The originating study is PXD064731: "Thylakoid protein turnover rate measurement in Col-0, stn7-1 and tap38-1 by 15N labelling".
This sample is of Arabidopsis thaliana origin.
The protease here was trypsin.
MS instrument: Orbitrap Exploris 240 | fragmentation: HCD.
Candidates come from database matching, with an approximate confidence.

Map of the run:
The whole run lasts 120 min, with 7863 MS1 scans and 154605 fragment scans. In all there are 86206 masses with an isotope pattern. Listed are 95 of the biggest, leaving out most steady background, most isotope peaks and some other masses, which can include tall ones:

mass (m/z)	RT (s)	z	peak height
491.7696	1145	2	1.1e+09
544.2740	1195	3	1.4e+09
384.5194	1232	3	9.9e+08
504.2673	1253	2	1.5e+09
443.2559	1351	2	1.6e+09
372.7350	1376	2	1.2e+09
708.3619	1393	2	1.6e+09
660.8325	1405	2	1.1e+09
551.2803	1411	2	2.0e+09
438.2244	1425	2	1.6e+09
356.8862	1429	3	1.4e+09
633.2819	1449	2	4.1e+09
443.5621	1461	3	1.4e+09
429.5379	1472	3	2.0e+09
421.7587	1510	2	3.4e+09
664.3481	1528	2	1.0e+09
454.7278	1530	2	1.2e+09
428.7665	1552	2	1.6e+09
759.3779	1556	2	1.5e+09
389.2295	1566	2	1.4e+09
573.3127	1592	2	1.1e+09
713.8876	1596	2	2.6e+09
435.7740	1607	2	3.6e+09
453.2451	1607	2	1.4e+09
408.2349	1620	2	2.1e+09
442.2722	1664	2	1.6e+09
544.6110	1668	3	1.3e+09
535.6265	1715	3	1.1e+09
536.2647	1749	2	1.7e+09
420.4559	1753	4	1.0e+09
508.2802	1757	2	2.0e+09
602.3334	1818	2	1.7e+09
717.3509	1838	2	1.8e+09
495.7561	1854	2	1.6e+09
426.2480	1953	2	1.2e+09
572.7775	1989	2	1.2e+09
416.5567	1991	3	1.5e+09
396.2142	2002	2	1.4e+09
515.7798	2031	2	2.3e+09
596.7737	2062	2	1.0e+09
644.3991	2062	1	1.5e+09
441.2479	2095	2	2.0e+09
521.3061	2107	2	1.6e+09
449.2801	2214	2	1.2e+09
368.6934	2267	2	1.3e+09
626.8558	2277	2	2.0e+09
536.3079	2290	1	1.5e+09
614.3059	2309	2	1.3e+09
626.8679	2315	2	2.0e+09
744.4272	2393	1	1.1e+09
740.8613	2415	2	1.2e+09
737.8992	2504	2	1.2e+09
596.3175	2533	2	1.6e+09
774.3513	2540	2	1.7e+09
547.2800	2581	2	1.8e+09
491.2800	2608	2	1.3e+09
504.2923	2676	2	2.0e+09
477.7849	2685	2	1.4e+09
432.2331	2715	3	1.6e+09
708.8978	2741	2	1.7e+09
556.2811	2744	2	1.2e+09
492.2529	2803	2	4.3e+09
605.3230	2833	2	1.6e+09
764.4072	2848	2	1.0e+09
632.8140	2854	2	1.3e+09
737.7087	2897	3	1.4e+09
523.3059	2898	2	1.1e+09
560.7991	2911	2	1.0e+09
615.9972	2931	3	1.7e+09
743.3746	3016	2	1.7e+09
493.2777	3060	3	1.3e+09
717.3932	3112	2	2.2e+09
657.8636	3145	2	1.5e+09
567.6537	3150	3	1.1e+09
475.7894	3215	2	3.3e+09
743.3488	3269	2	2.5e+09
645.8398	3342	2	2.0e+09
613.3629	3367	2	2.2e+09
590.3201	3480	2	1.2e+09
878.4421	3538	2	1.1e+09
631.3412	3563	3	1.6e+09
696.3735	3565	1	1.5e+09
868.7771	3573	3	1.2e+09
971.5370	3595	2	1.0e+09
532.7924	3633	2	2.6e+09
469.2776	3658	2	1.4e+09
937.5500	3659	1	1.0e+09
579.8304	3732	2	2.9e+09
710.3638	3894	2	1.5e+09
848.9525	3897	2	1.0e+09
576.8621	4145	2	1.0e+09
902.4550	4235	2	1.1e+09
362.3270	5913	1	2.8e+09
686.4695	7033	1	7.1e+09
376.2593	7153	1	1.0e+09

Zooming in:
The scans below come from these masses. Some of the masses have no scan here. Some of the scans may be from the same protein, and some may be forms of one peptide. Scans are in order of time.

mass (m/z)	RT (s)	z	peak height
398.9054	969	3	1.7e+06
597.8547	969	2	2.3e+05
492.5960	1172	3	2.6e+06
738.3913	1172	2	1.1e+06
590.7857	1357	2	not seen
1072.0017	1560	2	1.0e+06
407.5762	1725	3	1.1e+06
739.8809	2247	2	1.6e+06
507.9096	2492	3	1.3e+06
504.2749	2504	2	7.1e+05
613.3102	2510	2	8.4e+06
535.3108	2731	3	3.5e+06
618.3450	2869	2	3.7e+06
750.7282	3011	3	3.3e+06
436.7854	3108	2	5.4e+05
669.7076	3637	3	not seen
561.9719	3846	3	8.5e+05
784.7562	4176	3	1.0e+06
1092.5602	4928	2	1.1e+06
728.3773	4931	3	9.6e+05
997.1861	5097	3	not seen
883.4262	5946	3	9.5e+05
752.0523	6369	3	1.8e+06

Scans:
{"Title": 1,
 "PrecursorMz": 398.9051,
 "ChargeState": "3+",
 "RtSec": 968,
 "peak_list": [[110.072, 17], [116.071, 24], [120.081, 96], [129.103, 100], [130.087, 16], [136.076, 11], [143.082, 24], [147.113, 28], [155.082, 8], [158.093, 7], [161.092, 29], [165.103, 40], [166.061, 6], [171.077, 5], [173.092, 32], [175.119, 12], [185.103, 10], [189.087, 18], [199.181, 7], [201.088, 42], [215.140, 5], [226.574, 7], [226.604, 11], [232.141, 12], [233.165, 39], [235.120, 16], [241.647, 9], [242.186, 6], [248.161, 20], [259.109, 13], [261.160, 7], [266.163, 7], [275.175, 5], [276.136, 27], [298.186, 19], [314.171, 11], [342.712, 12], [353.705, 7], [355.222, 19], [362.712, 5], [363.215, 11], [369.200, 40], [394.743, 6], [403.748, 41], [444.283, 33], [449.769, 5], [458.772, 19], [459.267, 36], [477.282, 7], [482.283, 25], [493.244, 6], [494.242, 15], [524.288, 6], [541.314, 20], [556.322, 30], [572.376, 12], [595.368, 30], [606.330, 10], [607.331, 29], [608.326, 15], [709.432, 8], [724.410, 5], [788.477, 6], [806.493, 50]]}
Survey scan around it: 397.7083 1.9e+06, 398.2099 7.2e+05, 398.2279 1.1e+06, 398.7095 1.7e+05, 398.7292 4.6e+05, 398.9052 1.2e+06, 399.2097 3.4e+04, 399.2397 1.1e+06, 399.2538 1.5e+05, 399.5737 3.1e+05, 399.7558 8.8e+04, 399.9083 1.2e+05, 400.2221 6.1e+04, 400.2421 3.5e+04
Fragment ions:
110.072	immonium H
116.071	y2-NH3^2+
120.081	immonium F
129.103	y1-H2O
130.087	y1-NH3
147.113	y1
233.165	a2
248.161	y2
261.160	b2
355.222	y6^2+
363.215	int(PHK)
394.743	y7-H2O^2+
403.748	y7^2+
444.283	y4
458.772	y8-H2O^2+
459.267	y8-NH3^2+
541.314	y9^2+
572.376	y5
709.432	y6
788.477	y7-H2O
806.493	y7
Best candidate: LFQPHKPVTK
Chance of being right: 99%

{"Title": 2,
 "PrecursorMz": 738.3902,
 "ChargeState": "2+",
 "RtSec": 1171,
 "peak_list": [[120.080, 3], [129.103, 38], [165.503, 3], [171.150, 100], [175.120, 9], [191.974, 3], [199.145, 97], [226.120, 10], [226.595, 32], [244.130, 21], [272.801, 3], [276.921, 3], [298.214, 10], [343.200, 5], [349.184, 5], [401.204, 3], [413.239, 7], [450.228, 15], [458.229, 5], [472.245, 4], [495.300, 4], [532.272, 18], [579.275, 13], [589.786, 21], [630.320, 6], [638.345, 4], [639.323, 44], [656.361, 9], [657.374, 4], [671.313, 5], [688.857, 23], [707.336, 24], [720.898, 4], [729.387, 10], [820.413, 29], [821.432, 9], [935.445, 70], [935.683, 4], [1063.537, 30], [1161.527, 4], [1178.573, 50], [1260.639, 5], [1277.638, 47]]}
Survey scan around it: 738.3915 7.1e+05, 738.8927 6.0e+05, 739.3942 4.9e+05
Fragment ions:
171.150	a2
175.120	y1
199.145	b2
244.130	int(DK)
298.214	b3
343.200	int(VDK)
349.184	y3
413.239	b4
450.228	y4
458.229	int(VDKD)
472.245	int(DKDL)
532.272	y9^2+
579.275	y5
589.786	y10^2+
630.320	y11-H2O^2+
638.345	b6-H2O
639.323	y11^2+
656.361	b6
688.857	y12^2+
707.336	y6
729.387	precursor-H2O^2+
820.413	y7
935.445	y8
1063.537	y9
1161.527	y10-NH3
1178.573	y10
1277.638	y11
Best candidate: VVVDKDLQETSSR
Chance of being right: 99%

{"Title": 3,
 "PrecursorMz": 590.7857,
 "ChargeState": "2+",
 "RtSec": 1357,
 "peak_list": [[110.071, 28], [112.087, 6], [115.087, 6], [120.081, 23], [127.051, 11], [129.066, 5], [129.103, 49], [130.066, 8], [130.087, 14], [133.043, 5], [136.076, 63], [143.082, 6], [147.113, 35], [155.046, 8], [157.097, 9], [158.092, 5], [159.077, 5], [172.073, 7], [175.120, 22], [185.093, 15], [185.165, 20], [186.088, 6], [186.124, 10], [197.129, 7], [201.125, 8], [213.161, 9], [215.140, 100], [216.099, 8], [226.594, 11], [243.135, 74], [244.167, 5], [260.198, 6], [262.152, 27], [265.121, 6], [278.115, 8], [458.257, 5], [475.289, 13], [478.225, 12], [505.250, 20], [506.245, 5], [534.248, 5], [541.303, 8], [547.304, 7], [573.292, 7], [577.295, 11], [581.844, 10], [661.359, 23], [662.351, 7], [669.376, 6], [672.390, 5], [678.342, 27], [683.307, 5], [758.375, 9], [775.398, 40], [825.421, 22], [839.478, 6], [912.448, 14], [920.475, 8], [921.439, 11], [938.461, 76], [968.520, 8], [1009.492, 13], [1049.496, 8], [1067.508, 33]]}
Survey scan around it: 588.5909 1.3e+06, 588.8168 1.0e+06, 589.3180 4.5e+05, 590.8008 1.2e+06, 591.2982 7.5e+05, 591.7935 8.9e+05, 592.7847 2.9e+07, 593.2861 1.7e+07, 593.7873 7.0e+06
Fragment ions:
112.087	immonium R-NH3
120.081	immonium F
155.046	b2-NH3
158.092	y1-NH3
172.073	b2
175.120	y1
262.152	y2
478.225	y4
505.250	y9^2+
577.295	y5
678.342	y6
825.421	y7
912.448	y8
1009.492	y9
Best candidate: GNPSFTVSESR
Chance of being right: 99%
Looks chimeric with: IEYNADNTIK, charge 2, m/z 590.80; its peaks: y1 147.113, b2 243.135, y2 260.198, y4 475.289, y7 775.398, y8 938.461, y9 1067.508

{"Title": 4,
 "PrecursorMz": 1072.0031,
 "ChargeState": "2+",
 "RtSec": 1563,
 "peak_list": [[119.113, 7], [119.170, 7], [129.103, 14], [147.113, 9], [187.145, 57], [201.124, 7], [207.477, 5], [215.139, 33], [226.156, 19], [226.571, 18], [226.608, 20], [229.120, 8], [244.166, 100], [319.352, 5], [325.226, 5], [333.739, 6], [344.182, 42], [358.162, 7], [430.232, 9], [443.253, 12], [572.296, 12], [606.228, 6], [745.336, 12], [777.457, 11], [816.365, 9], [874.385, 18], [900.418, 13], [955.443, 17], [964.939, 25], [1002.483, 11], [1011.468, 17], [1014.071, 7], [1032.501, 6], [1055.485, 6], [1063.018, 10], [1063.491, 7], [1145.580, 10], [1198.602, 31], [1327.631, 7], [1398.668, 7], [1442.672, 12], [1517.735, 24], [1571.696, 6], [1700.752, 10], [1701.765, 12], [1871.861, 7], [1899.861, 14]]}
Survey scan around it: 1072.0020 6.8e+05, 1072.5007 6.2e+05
Fragment ions:
129.103	y1-H2O
147.113	y1
187.145	a2
201.124	int(EV-CO)
215.139	b2
226.156	y2-H2O
229.120	int(EV)
244.166	y2
325.226	int(PVK)
344.182	b3
358.162	int(EVE)
430.232	y4
443.253	b4
572.296	b5
745.336	y7
816.365	b7
874.385	y8
900.418	y16^2+
964.939	y17^2+
1002.483	y9
1063.491	precursor-NH3^2+
1198.602	y11
1327.631	y12
1398.668	b12
1442.672	y13
1700.752	y15
1701.765	y15 iso1
1899.861	b17
Best candidate: TIEVEEDEPVKEGEEGEPK
Chance of being right: 99%

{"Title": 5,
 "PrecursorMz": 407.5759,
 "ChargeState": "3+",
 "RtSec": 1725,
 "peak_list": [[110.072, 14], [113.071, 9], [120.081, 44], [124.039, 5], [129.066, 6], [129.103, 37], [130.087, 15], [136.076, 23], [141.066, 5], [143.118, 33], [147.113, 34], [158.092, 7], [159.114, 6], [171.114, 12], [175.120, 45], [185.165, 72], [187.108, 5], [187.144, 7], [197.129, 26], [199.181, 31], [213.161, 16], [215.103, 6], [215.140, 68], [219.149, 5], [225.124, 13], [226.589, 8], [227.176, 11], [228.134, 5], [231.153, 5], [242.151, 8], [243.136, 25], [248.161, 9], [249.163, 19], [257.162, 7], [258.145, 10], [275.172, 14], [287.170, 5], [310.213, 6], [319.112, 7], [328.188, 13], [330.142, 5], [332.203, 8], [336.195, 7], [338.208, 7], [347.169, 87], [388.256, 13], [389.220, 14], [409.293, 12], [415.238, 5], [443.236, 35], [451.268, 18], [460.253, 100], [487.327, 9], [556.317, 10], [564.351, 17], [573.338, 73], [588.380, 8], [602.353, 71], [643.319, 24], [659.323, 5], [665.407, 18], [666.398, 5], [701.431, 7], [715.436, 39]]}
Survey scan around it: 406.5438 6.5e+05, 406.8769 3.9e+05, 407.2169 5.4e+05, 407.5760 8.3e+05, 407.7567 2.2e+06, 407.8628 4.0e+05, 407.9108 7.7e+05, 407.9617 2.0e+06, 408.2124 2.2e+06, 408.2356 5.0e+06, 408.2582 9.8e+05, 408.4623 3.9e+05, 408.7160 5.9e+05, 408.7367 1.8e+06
Fragment ions:
136.076	immonium Y
158.092	b3^2+
175.120	y1
443.236	b4
451.268	y3
556.317	b5
564.351	y4
665.407	y5
Best candidate: RGTQITLYLR
Chance of being right: 90%

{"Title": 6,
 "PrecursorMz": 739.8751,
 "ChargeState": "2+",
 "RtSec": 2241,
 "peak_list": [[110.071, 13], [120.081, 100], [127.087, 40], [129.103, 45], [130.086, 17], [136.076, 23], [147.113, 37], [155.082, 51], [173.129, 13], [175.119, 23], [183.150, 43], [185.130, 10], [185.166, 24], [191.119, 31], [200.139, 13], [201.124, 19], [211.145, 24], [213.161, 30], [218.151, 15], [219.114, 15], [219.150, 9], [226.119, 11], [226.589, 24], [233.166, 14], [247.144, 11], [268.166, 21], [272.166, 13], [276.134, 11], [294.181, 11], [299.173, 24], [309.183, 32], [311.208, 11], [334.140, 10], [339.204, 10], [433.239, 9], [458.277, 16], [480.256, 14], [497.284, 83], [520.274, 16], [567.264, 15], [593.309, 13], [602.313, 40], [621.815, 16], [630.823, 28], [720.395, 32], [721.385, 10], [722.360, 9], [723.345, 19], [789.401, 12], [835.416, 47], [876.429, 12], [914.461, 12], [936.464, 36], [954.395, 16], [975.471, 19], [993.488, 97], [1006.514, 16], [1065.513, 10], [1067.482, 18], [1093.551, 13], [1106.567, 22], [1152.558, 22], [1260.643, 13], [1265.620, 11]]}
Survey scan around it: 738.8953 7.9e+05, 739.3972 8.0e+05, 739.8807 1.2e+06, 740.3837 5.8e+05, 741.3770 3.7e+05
Fragment ions:
120.081	immonium F
127.087	int(GP-CO)
129.103	y1-H2O
130.086	y1-NH3
147.113	y1
155.082	int(GP)
183.150	int(PL-CO)
191.119	a2
200.139	y2-H2O
201.124	y2-NH3
211.145	int(PL)
218.151	y2
219.114	b2
226.119	int(AGP)
268.166	int(GPL)
276.134	b3
339.204	int(AGPL)
433.239	y4
520.274	y5
593.309	y12-H2O^2+
602.313	y12^2+
621.815	y13-H2O^2+
630.823	y13^2+
720.395	y7
835.416	y8
936.464	y9
975.471	y10-H2O
993.488	y10
1106.567	y11
1260.643	y13
Best candidate: FAGPLGTN[+0.9840]SISTNAK
Chance of being right: 98%

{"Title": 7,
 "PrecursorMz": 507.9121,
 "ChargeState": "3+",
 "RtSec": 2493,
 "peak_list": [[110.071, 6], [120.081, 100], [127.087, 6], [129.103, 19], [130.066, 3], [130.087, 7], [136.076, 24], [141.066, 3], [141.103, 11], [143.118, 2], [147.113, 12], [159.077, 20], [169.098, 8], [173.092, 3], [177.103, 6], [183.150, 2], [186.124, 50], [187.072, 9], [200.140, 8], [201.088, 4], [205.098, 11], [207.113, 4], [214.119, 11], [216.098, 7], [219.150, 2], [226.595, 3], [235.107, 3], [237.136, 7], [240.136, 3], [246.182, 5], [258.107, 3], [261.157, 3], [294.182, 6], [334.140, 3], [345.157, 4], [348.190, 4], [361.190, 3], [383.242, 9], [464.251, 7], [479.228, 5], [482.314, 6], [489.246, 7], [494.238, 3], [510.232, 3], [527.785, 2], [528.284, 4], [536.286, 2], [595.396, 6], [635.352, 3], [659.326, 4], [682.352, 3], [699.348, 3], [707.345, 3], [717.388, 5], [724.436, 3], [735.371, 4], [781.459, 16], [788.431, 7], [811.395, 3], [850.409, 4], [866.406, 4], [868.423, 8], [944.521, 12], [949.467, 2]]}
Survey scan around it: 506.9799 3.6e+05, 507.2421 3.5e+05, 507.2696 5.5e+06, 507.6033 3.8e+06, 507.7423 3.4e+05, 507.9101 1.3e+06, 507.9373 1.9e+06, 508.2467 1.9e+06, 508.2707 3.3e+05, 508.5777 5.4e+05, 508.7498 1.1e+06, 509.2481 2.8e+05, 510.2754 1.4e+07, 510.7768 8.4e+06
Fragment ions:
129.103	y1-H2O
130.087	y1-NH3
147.113	y1
159.077	a2
187.072	b2
261.157	y2
348.190	y3
479.228	y4
659.326	y11-H2O^2+
707.345	y6
949.467	y8
Best candidate: DAEEKLEDLMSNK
Chance of being right: 90%
Looks chimeric with: NVFSQYGEIVHVK, charge 3, m/z 507.27; its peaks: b2 214.119, y2 246.182, b3 361.190, y3 383.242, y5 595.396, y6 724.436, y7 781.459, y8 944.521

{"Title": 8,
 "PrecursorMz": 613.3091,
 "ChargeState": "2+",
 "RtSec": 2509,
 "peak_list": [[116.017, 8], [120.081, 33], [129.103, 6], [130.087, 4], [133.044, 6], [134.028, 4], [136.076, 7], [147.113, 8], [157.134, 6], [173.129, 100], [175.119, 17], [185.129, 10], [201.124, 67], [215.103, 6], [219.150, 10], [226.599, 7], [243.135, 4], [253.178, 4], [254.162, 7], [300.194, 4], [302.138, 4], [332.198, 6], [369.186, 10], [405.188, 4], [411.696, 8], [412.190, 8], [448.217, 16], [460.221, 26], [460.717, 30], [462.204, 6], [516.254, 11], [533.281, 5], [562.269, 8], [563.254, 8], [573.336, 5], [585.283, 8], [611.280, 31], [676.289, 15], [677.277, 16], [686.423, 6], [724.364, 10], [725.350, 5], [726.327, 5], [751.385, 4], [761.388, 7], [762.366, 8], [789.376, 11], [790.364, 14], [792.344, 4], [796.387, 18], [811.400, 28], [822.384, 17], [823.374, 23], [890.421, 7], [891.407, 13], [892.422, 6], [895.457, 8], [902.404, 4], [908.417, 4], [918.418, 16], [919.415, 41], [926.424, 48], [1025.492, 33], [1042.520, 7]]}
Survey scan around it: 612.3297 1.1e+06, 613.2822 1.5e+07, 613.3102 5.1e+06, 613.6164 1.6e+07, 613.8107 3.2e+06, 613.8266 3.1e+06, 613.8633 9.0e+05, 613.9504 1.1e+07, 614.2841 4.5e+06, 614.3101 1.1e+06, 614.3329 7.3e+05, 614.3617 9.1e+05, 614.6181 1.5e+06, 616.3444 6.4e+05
Fragment ions:
136.076	immonium Y
173.129	a2
175.119	y1
201.124	b2
215.103	int(VD)
300.194	b3
302.138	int(VDS)
448.217	y4
611.280	y5
724.364	y6
811.400	y7
908.417	y8-H2O
926.424	y8
1025.492	y9
Best candidate: SLVDSLYGTDR
Chance of being right: 99%
Looks chimeric with: LAFVSSAGAFEK, charge 2, m/z 613.82; its peaks: y1 147.113, b2 185.129, b3 332.198, y8 796.387, y9 895.457, y10 1042.520

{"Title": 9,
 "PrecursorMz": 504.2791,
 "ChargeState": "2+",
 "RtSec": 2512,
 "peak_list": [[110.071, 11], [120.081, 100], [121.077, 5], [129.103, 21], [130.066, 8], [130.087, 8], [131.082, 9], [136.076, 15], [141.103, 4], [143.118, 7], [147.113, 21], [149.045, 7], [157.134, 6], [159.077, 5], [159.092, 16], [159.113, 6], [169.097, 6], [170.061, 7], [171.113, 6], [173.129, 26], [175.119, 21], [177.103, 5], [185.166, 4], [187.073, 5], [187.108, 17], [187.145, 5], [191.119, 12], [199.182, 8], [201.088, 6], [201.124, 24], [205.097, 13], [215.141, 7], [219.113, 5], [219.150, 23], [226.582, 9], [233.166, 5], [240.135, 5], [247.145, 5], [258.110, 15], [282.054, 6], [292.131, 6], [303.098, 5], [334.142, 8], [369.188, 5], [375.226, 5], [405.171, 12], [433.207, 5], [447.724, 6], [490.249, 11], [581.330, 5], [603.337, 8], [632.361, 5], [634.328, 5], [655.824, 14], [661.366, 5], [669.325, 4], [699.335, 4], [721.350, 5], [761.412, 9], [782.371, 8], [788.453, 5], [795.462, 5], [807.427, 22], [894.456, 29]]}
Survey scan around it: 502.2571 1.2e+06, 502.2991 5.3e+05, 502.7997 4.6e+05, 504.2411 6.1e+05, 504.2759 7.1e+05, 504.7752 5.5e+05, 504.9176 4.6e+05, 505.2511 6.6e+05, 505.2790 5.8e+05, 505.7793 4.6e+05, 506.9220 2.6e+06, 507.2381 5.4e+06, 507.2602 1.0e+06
Fragment ions:
120.081	immonium F
129.103	y1-H2O
130.087	y1-NH3
147.113	y1
173.129	a2
201.124	b2
240.135	b3-H2O
292.131	int(SGF)
375.226	y3
433.207	int(GFID)
490.249	y4
603.337	y5
807.427	y7
894.456	y8
Best candidate: LSGFIDIDK
Chance of being right: 95%
Not ruled out: LSGFLDIDK (5%)

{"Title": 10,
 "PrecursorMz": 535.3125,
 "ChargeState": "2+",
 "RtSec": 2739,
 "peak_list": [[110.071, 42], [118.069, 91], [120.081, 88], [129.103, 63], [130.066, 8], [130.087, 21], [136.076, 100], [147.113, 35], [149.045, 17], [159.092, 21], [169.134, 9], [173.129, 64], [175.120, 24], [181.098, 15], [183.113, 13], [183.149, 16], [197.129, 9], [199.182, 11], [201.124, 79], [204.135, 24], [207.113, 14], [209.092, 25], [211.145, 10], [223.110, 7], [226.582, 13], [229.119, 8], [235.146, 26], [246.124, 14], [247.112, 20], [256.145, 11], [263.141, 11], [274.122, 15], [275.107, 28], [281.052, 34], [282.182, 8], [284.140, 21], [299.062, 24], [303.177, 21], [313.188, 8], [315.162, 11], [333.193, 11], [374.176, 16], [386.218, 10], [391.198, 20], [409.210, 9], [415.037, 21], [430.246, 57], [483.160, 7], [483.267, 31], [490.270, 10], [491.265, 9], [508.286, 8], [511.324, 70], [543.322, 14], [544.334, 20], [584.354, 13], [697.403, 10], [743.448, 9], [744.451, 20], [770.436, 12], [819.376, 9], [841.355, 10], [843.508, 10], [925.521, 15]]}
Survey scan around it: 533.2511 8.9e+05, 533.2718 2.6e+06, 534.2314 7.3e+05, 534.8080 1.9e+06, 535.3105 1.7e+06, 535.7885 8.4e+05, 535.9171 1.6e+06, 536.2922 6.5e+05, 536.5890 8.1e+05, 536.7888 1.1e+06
Fragment ions:
129.103	y1-H2O
130.087	y1-NH3
147.113	y1
159.092	immonium W
209.092	b2-H2O
313.188	y5-NH3^2+
333.193	y2
409.210	b4-H2O
430.246	y3
743.448	y6
744.451	y6 iso1
Best candidate: EPVTVIPWK picked at isotope +1
Chance of being right: 90%

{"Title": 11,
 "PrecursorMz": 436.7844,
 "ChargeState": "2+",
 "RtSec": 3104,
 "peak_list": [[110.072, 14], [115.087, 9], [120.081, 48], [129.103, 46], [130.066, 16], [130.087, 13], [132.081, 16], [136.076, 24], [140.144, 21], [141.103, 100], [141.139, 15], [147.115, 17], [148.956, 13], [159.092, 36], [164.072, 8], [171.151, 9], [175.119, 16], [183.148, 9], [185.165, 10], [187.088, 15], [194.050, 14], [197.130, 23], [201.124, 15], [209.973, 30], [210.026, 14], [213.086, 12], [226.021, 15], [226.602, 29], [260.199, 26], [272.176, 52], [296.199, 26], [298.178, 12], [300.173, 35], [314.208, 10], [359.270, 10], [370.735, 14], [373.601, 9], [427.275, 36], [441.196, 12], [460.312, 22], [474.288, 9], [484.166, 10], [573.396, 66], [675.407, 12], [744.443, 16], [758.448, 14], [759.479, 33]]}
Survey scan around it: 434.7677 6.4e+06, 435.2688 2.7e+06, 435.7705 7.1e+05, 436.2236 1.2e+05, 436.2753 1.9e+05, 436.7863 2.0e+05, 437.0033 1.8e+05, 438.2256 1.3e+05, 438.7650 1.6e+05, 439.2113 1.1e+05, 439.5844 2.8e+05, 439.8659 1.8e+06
Fragment ions:
129.103	y1-H2O
130.087	y1-NH3
147.115	y1
159.092	immonium W
260.199	y2
272.176	a2
296.199	int(ITV-H2O)
300.173	b2
314.208	int(ITV)
359.270	y3
460.312	y4
573.396	y5
759.479	y6
Best candidate: LWITVLK
Chance of being right: 99%

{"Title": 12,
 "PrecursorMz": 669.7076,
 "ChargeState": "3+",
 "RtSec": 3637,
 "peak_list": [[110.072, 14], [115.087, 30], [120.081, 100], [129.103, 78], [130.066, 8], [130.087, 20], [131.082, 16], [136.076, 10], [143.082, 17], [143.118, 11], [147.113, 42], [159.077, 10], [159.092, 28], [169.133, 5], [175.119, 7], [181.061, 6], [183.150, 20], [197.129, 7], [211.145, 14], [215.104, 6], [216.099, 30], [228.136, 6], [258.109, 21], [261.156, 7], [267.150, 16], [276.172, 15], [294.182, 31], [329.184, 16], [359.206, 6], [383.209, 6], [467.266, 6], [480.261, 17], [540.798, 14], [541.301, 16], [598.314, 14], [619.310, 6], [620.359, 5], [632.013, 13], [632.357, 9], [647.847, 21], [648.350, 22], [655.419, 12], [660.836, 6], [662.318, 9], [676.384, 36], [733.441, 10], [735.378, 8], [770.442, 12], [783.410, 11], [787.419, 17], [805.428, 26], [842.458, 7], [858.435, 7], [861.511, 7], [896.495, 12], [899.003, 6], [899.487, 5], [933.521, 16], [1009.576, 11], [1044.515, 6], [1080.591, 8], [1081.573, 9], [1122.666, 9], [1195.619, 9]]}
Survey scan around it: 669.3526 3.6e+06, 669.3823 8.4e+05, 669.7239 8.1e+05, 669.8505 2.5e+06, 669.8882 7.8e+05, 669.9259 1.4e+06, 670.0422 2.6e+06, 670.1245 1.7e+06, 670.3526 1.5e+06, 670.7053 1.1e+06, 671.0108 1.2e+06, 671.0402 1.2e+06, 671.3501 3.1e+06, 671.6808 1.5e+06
Fragment ions:
110.072	immonium H
129.103	y1-H2O
130.087	y1-NH3
131.082	y2^2+
147.113	y1
183.150	a2
211.145	b2
261.156	y2
541.301	y10-H2O^2+
632.013	y17^3+
842.458	y15^2+
861.511	y8
899.003	y16^2+
1009.576	b9
Best candidate: LPLNDLEITHTLSVSLNK
Chance of being right: 90%
Looks chimeric with: SQLLLLC[+57.0215]YSLK, charge 2, m/z 669.38; its peaks: b2 216.099, b3 329.184, y6 783.410, y7 896.495, y9 1122.666

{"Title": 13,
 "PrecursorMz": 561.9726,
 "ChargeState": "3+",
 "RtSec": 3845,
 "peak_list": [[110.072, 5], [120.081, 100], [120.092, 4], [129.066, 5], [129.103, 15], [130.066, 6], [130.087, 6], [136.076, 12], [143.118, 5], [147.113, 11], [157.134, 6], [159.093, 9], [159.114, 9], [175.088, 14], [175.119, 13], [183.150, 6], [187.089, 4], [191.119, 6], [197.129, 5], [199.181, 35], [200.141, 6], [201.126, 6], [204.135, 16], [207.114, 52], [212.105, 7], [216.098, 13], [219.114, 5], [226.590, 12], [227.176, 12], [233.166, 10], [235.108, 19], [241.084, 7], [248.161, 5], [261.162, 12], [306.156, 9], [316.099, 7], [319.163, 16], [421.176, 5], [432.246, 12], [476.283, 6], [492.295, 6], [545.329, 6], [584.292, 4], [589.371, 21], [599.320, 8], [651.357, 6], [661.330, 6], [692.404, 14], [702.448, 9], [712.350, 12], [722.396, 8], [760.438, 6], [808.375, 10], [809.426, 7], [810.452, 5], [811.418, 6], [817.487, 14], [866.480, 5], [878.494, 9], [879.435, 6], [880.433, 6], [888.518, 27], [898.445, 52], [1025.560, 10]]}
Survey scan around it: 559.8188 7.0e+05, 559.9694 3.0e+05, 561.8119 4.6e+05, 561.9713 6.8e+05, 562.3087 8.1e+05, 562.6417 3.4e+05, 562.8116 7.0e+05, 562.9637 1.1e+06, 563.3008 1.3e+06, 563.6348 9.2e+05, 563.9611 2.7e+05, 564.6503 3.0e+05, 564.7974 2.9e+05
Fragment ions:
120.081	immonium F
129.103	y1-H2O
130.087	y1-NH3
147.113	y1
204.135	y2
212.105	b2
319.163	y3
432.246	y4
545.329	y5
661.330	b7-H2O
692.404	y6
808.375	b8
879.435	b9
880.433	b9 iso1
Best candidate: NPTPAPTEALFLLN[+0.9840]GK
Chance of being right: 99%

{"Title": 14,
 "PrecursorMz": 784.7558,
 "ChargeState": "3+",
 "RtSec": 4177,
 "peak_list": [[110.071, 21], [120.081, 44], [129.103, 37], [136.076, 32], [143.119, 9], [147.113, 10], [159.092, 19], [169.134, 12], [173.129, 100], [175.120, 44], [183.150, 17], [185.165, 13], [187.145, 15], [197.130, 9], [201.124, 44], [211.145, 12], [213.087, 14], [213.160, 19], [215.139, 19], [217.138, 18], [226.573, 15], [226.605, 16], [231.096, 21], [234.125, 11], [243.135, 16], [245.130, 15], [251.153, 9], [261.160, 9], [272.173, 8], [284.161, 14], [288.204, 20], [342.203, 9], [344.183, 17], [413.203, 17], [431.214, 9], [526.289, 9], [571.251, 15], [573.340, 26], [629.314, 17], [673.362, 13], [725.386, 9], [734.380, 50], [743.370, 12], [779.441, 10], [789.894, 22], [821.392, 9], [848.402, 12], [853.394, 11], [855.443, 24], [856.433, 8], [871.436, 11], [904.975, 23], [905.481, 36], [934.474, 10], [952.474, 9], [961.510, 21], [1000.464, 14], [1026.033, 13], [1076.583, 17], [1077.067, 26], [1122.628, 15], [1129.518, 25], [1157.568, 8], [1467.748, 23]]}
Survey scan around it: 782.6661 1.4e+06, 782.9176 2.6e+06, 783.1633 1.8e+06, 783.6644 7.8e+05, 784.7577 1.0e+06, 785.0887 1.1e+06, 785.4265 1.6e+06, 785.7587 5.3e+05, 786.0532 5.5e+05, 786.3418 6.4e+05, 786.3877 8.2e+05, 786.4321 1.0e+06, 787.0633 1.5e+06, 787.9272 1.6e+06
Fragment ions:
136.076	immonium Y
173.129	a2
175.120	y1
183.150	int(PL-CO)
185.165	int(LV-CO)
187.145	int(LT-CO)
197.130	int(LT-H2O)
201.124	b2
211.145	int(PL)
213.087	int(TE-H2O)
213.160	int(LV)
215.139	int(LT)
231.096	int(TE)
243.135	int(EL)
284.161	b3-H2O
288.204	y2
342.203	int(ELV)
344.183	int(LTE)
413.203	b4-H2O
431.214	b4
526.289	b5-H2O
629.314	y9^2+
725.386	y11-H2O^2+
734.380	y11^2+
743.370	y5
789.894	y12-H2O^2+
855.443	y13^2+
871.436	y6
904.975	y14^2+
905.481	y14^2+ iso1
961.510	y15^2+
1000.464	y7
1026.033	y16^2+
1129.518	y8
1467.748	y11
Best candidate: SLTELVLEPLKEEQYYEIR
Chance of being right: 99%

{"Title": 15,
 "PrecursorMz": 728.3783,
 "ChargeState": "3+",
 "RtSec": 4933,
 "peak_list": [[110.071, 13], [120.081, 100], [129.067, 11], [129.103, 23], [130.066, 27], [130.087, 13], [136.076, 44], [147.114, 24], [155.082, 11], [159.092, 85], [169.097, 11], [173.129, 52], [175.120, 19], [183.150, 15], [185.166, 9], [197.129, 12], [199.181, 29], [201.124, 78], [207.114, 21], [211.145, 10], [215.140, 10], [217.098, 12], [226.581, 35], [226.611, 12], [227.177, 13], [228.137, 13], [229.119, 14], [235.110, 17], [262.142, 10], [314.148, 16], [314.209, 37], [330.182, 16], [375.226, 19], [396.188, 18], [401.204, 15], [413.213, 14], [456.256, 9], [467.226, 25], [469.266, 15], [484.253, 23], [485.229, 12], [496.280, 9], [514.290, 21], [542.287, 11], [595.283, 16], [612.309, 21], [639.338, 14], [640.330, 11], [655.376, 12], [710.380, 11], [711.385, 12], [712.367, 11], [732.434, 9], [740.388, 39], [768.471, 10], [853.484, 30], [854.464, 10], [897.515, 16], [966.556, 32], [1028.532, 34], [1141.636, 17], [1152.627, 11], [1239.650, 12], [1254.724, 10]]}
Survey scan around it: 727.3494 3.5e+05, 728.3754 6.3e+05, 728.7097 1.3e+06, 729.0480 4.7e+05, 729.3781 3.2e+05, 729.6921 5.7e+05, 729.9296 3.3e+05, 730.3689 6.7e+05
Fragment ions:
120.081	immonium F
129.103	y1-H2O
130.087	y1-NH3
136.076	immonium Y
147.114	y1
159.092	immonium W
207.114	a2
217.098	b2-H2O
235.110	b2
262.142	y2
314.148	int(NAQ)
330.182	b3-H2O
375.226	y3
639.338	y5
740.388	y6
966.556	y8
1152.627	y9
Best candidate: FSLPADNAQSWLLTTYLDK
Chance of being right: 99%

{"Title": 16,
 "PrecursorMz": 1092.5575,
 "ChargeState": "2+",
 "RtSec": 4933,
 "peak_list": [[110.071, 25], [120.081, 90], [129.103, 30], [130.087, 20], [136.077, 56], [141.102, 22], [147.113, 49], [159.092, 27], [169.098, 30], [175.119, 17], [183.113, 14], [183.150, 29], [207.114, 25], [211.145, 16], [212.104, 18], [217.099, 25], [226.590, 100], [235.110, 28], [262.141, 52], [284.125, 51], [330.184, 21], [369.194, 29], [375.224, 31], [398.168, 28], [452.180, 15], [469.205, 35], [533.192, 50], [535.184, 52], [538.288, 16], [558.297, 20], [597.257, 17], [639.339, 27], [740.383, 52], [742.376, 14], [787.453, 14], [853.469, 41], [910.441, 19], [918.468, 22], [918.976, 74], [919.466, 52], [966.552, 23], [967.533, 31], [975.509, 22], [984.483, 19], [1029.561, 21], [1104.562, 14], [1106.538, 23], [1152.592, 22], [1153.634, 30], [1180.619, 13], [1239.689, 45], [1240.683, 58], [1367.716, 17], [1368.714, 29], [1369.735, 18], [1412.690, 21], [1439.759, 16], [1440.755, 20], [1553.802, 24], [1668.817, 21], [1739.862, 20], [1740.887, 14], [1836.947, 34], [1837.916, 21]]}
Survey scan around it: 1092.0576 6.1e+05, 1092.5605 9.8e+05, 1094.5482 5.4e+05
Against scan 15, the neutral mass is about 0.99 Da heavier. Shared peaks include scan 15's b2, y1, y2, y3, y5, y6 and y8.
Fragment ions:
120.081	immonium F
129.103	y1-H2O
130.087	y1-NH3
136.077	immonium Y
147.113	y1
159.092	immonium W
207.114	a2
217.099	b2-H2O
235.110	b2
262.141	y2
284.125	int(PAD)
330.184	b3-H2O
375.224	y3
398.168	int(PADN)
469.205	int(PADNA)
538.288	y4
639.339	y5
740.383	y6
853.469	y7
910.441	y16-NH3^2+
966.552	y8
975.509	y17^2+
1368.714	y11
1439.759	y12
1440.755	y12 iso1
1553.802	y13
1668.817	y14
1739.862	y15
Best candidate: FSLPADNAQ[+0.9840]SWLLTTYLDK
Chance of being right: 80%
Not ruled out: anything else (20%)

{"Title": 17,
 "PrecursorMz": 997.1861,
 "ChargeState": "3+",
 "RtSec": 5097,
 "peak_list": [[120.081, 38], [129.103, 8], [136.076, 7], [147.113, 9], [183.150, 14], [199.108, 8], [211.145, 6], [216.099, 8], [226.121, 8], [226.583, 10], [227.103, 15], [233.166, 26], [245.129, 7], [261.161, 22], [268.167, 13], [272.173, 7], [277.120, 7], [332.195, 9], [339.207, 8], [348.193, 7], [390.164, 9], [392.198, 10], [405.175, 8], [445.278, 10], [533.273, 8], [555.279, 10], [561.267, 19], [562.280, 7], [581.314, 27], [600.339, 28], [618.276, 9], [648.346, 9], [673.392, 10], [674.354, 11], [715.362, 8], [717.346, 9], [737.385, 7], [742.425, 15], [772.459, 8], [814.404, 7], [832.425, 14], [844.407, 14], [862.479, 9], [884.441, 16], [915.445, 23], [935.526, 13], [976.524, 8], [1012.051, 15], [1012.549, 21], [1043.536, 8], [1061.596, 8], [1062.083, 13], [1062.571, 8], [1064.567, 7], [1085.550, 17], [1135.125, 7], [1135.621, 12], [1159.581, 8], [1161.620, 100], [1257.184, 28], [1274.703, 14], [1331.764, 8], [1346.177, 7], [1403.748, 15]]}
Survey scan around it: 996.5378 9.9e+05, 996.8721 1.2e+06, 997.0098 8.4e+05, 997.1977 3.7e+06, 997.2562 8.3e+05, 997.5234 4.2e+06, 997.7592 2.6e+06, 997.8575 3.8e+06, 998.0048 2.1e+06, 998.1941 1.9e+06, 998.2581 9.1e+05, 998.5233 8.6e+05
Fragment ions:
120.081	immonium F
129.103	y1-H2O
136.076	immonium Y
147.113	y1
277.120	b2
332.195	y3
339.207	int(PQL)
405.175	b3
445.278	y4
533.273	a5
555.279	int(PQLTD)
561.267	b5
581.314	y10^2+
618.276	int(PEYVE)
673.392	y6
674.354	b6
717.346	int(PEYVEV)
772.459	y7
832.425	b8
935.526	y8
1064.567	y9
1161.620	y10
1274.703	y11
1403.748	y12
Best candidate: FEQGVIGTPQLTDSIEIPEYVEVLGQK
Chance of being right: 99%

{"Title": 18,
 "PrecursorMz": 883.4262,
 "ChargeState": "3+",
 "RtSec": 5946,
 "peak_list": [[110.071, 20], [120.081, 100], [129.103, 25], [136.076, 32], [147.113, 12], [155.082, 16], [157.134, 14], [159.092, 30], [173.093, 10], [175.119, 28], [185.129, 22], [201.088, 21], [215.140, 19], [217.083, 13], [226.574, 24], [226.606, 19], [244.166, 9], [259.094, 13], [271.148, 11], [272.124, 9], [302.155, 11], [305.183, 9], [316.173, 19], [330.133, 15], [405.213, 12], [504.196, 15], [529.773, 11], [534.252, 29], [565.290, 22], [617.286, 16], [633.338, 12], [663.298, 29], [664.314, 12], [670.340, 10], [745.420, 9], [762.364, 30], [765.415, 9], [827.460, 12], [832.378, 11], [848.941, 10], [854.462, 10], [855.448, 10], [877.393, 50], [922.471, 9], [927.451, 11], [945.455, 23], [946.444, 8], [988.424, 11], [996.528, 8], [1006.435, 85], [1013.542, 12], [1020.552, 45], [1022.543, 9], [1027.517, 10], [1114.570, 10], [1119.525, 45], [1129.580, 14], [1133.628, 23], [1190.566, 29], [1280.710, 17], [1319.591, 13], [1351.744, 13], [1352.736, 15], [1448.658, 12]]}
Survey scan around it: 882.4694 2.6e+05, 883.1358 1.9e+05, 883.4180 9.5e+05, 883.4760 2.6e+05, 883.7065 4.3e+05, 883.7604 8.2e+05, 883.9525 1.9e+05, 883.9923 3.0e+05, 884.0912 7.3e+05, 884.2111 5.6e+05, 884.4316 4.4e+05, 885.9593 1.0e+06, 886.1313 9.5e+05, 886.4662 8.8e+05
Fragment ions:
175.119	y1
217.083	b2
272.124	int(AAE)
330.133	int(AEE)
405.213	y3
504.196	b5
534.252	y4
617.286	b6
663.298	y5
762.364	y6
832.378	b9
877.393	y7
927.451	b10-H2O
945.455	b10
988.424	y8-H2O
1006.435	y8
1119.525	y9
1129.580	b12
1190.566	y10
1319.591	y11
1448.658	y12
Best candidate: TDTGEIGSALLAAEEAIEDVEETER
Chance of being right: 99%

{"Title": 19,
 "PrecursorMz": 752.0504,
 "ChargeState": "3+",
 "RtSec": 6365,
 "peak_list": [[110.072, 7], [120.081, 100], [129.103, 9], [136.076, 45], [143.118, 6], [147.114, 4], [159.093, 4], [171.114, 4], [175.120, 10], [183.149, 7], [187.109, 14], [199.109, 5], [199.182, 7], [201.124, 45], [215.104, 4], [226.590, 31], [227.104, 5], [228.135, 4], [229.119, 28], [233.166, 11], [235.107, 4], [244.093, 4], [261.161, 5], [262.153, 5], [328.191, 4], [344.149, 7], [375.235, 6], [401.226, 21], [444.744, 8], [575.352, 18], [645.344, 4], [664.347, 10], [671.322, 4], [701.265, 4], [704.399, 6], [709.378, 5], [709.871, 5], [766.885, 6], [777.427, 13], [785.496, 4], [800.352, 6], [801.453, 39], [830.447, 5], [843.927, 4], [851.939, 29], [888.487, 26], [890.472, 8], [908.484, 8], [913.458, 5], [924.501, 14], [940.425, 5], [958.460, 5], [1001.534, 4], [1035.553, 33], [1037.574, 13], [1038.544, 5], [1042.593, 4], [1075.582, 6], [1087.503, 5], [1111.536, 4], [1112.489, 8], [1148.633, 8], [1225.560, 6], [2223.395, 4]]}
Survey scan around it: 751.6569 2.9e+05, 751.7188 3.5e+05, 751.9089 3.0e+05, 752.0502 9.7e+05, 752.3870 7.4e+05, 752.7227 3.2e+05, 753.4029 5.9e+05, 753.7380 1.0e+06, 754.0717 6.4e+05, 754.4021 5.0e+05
Fragment ions:
120.081	immonium F
175.120	y1
187.109	int(DV-CO)
199.109	int(PE-CO)
201.124	a2
215.104	int(DV)
227.104	int(PE)
229.119	b2
233.166	int(FL-CO)
235.107	int(FS)
261.161	int(FL)
262.153	y2
344.149	int(LDD)
375.235	y3
401.226	y7^2+
444.744	y8^2+
575.352	y5
671.322	b6
704.399	y6
800.352	b7
801.453	y7
888.487	y8
940.425	b9-H2O
1035.553	y9
1087.503	b10-H2O
1148.633	y10
Best candidate: DLLDDVEGTFLFSPESLLSR picked at isotope +1
Chance of being right: 99%

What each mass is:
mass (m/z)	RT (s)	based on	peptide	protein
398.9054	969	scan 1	LFQPHKPVTK	MRO11.7
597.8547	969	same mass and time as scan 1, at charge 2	LFQPHKPVTK	MRO11.7
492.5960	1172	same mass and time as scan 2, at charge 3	VVVDKDLQETSSR	MRO11.7
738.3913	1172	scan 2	VVVDKDLQETSSR	MRO11.7
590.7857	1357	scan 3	GNPSFTVSESR	hypothetical protein (A0A7G2E122)
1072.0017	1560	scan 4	TIEVEEDEPVKEGEEGEPK	HSP90-5
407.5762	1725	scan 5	RGTQITLYLR	HSP90-5
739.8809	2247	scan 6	FAGPLGTN[+0.9840]SISTNAK	PAP2
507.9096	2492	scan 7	DAEEKLEDLMSNK	MRO11.7
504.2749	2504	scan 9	LSGFIDIDK	MRO11.7
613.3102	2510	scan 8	SLVDSLYGTDR	PAP2
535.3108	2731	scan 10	EPVTVIPWK picked at isotope +1	PHT4;4
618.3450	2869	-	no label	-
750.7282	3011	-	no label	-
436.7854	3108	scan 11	LWITVLK	MRO11.7
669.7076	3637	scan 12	LPLNDLEITHTLSVSLNK	NCA1
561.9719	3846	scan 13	NPTPAPTEALFLLN[+0.9840]GK	PAP2
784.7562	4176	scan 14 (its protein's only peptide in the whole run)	SLTELVLEPLKEEQYYEIR	hypothetical protein (A0A7G2EBP1) (rests on one peptide)
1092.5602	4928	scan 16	FSLPADNAQ[+0.9840]SWLLTTYLDK (uncertain)	PAP2, if the peptide is right
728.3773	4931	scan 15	FSLPADNAQSWLLTTYLDK	PAP2
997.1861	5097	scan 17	FEQGVIGTPQLTDSIEIPEYVEVLGQK	PAP2
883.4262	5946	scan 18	TDTGEIGSALLAAEEAIEDVEETER	PAP2
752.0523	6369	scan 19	DLLDDVEGTFLFSPESLLSR picked at isotope +1	MRO11.7

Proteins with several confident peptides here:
- Scans 1, 2, 7, 9, 11 and 19: 6 peptides of GPI-anchored adhesin-like protein (MRO11.7, Q9FF91). These scans cover residues 528-547, 573-581, 611-620, 730-742, 815-827 and 881-887 of its 946 residues.
- Scans 4 and 5: 2 peptides of Heat shock protein 90-5, chloroplastic (HSP90-5, Q9SIF2). These scans cover residues 249-258 and 295-313 of its 780 residues.
- Scans 6, 8, 13, 15, 17 and 18: 6 peptides of Probable plastid-lipid-associated protein 2, chloroplastic (PAP2, O49629). These scans cover residues 61-85, 89-99, 122-137, 182-196, 209-235 and 267-285 of its 310 residues. Scan 16 may belong here too.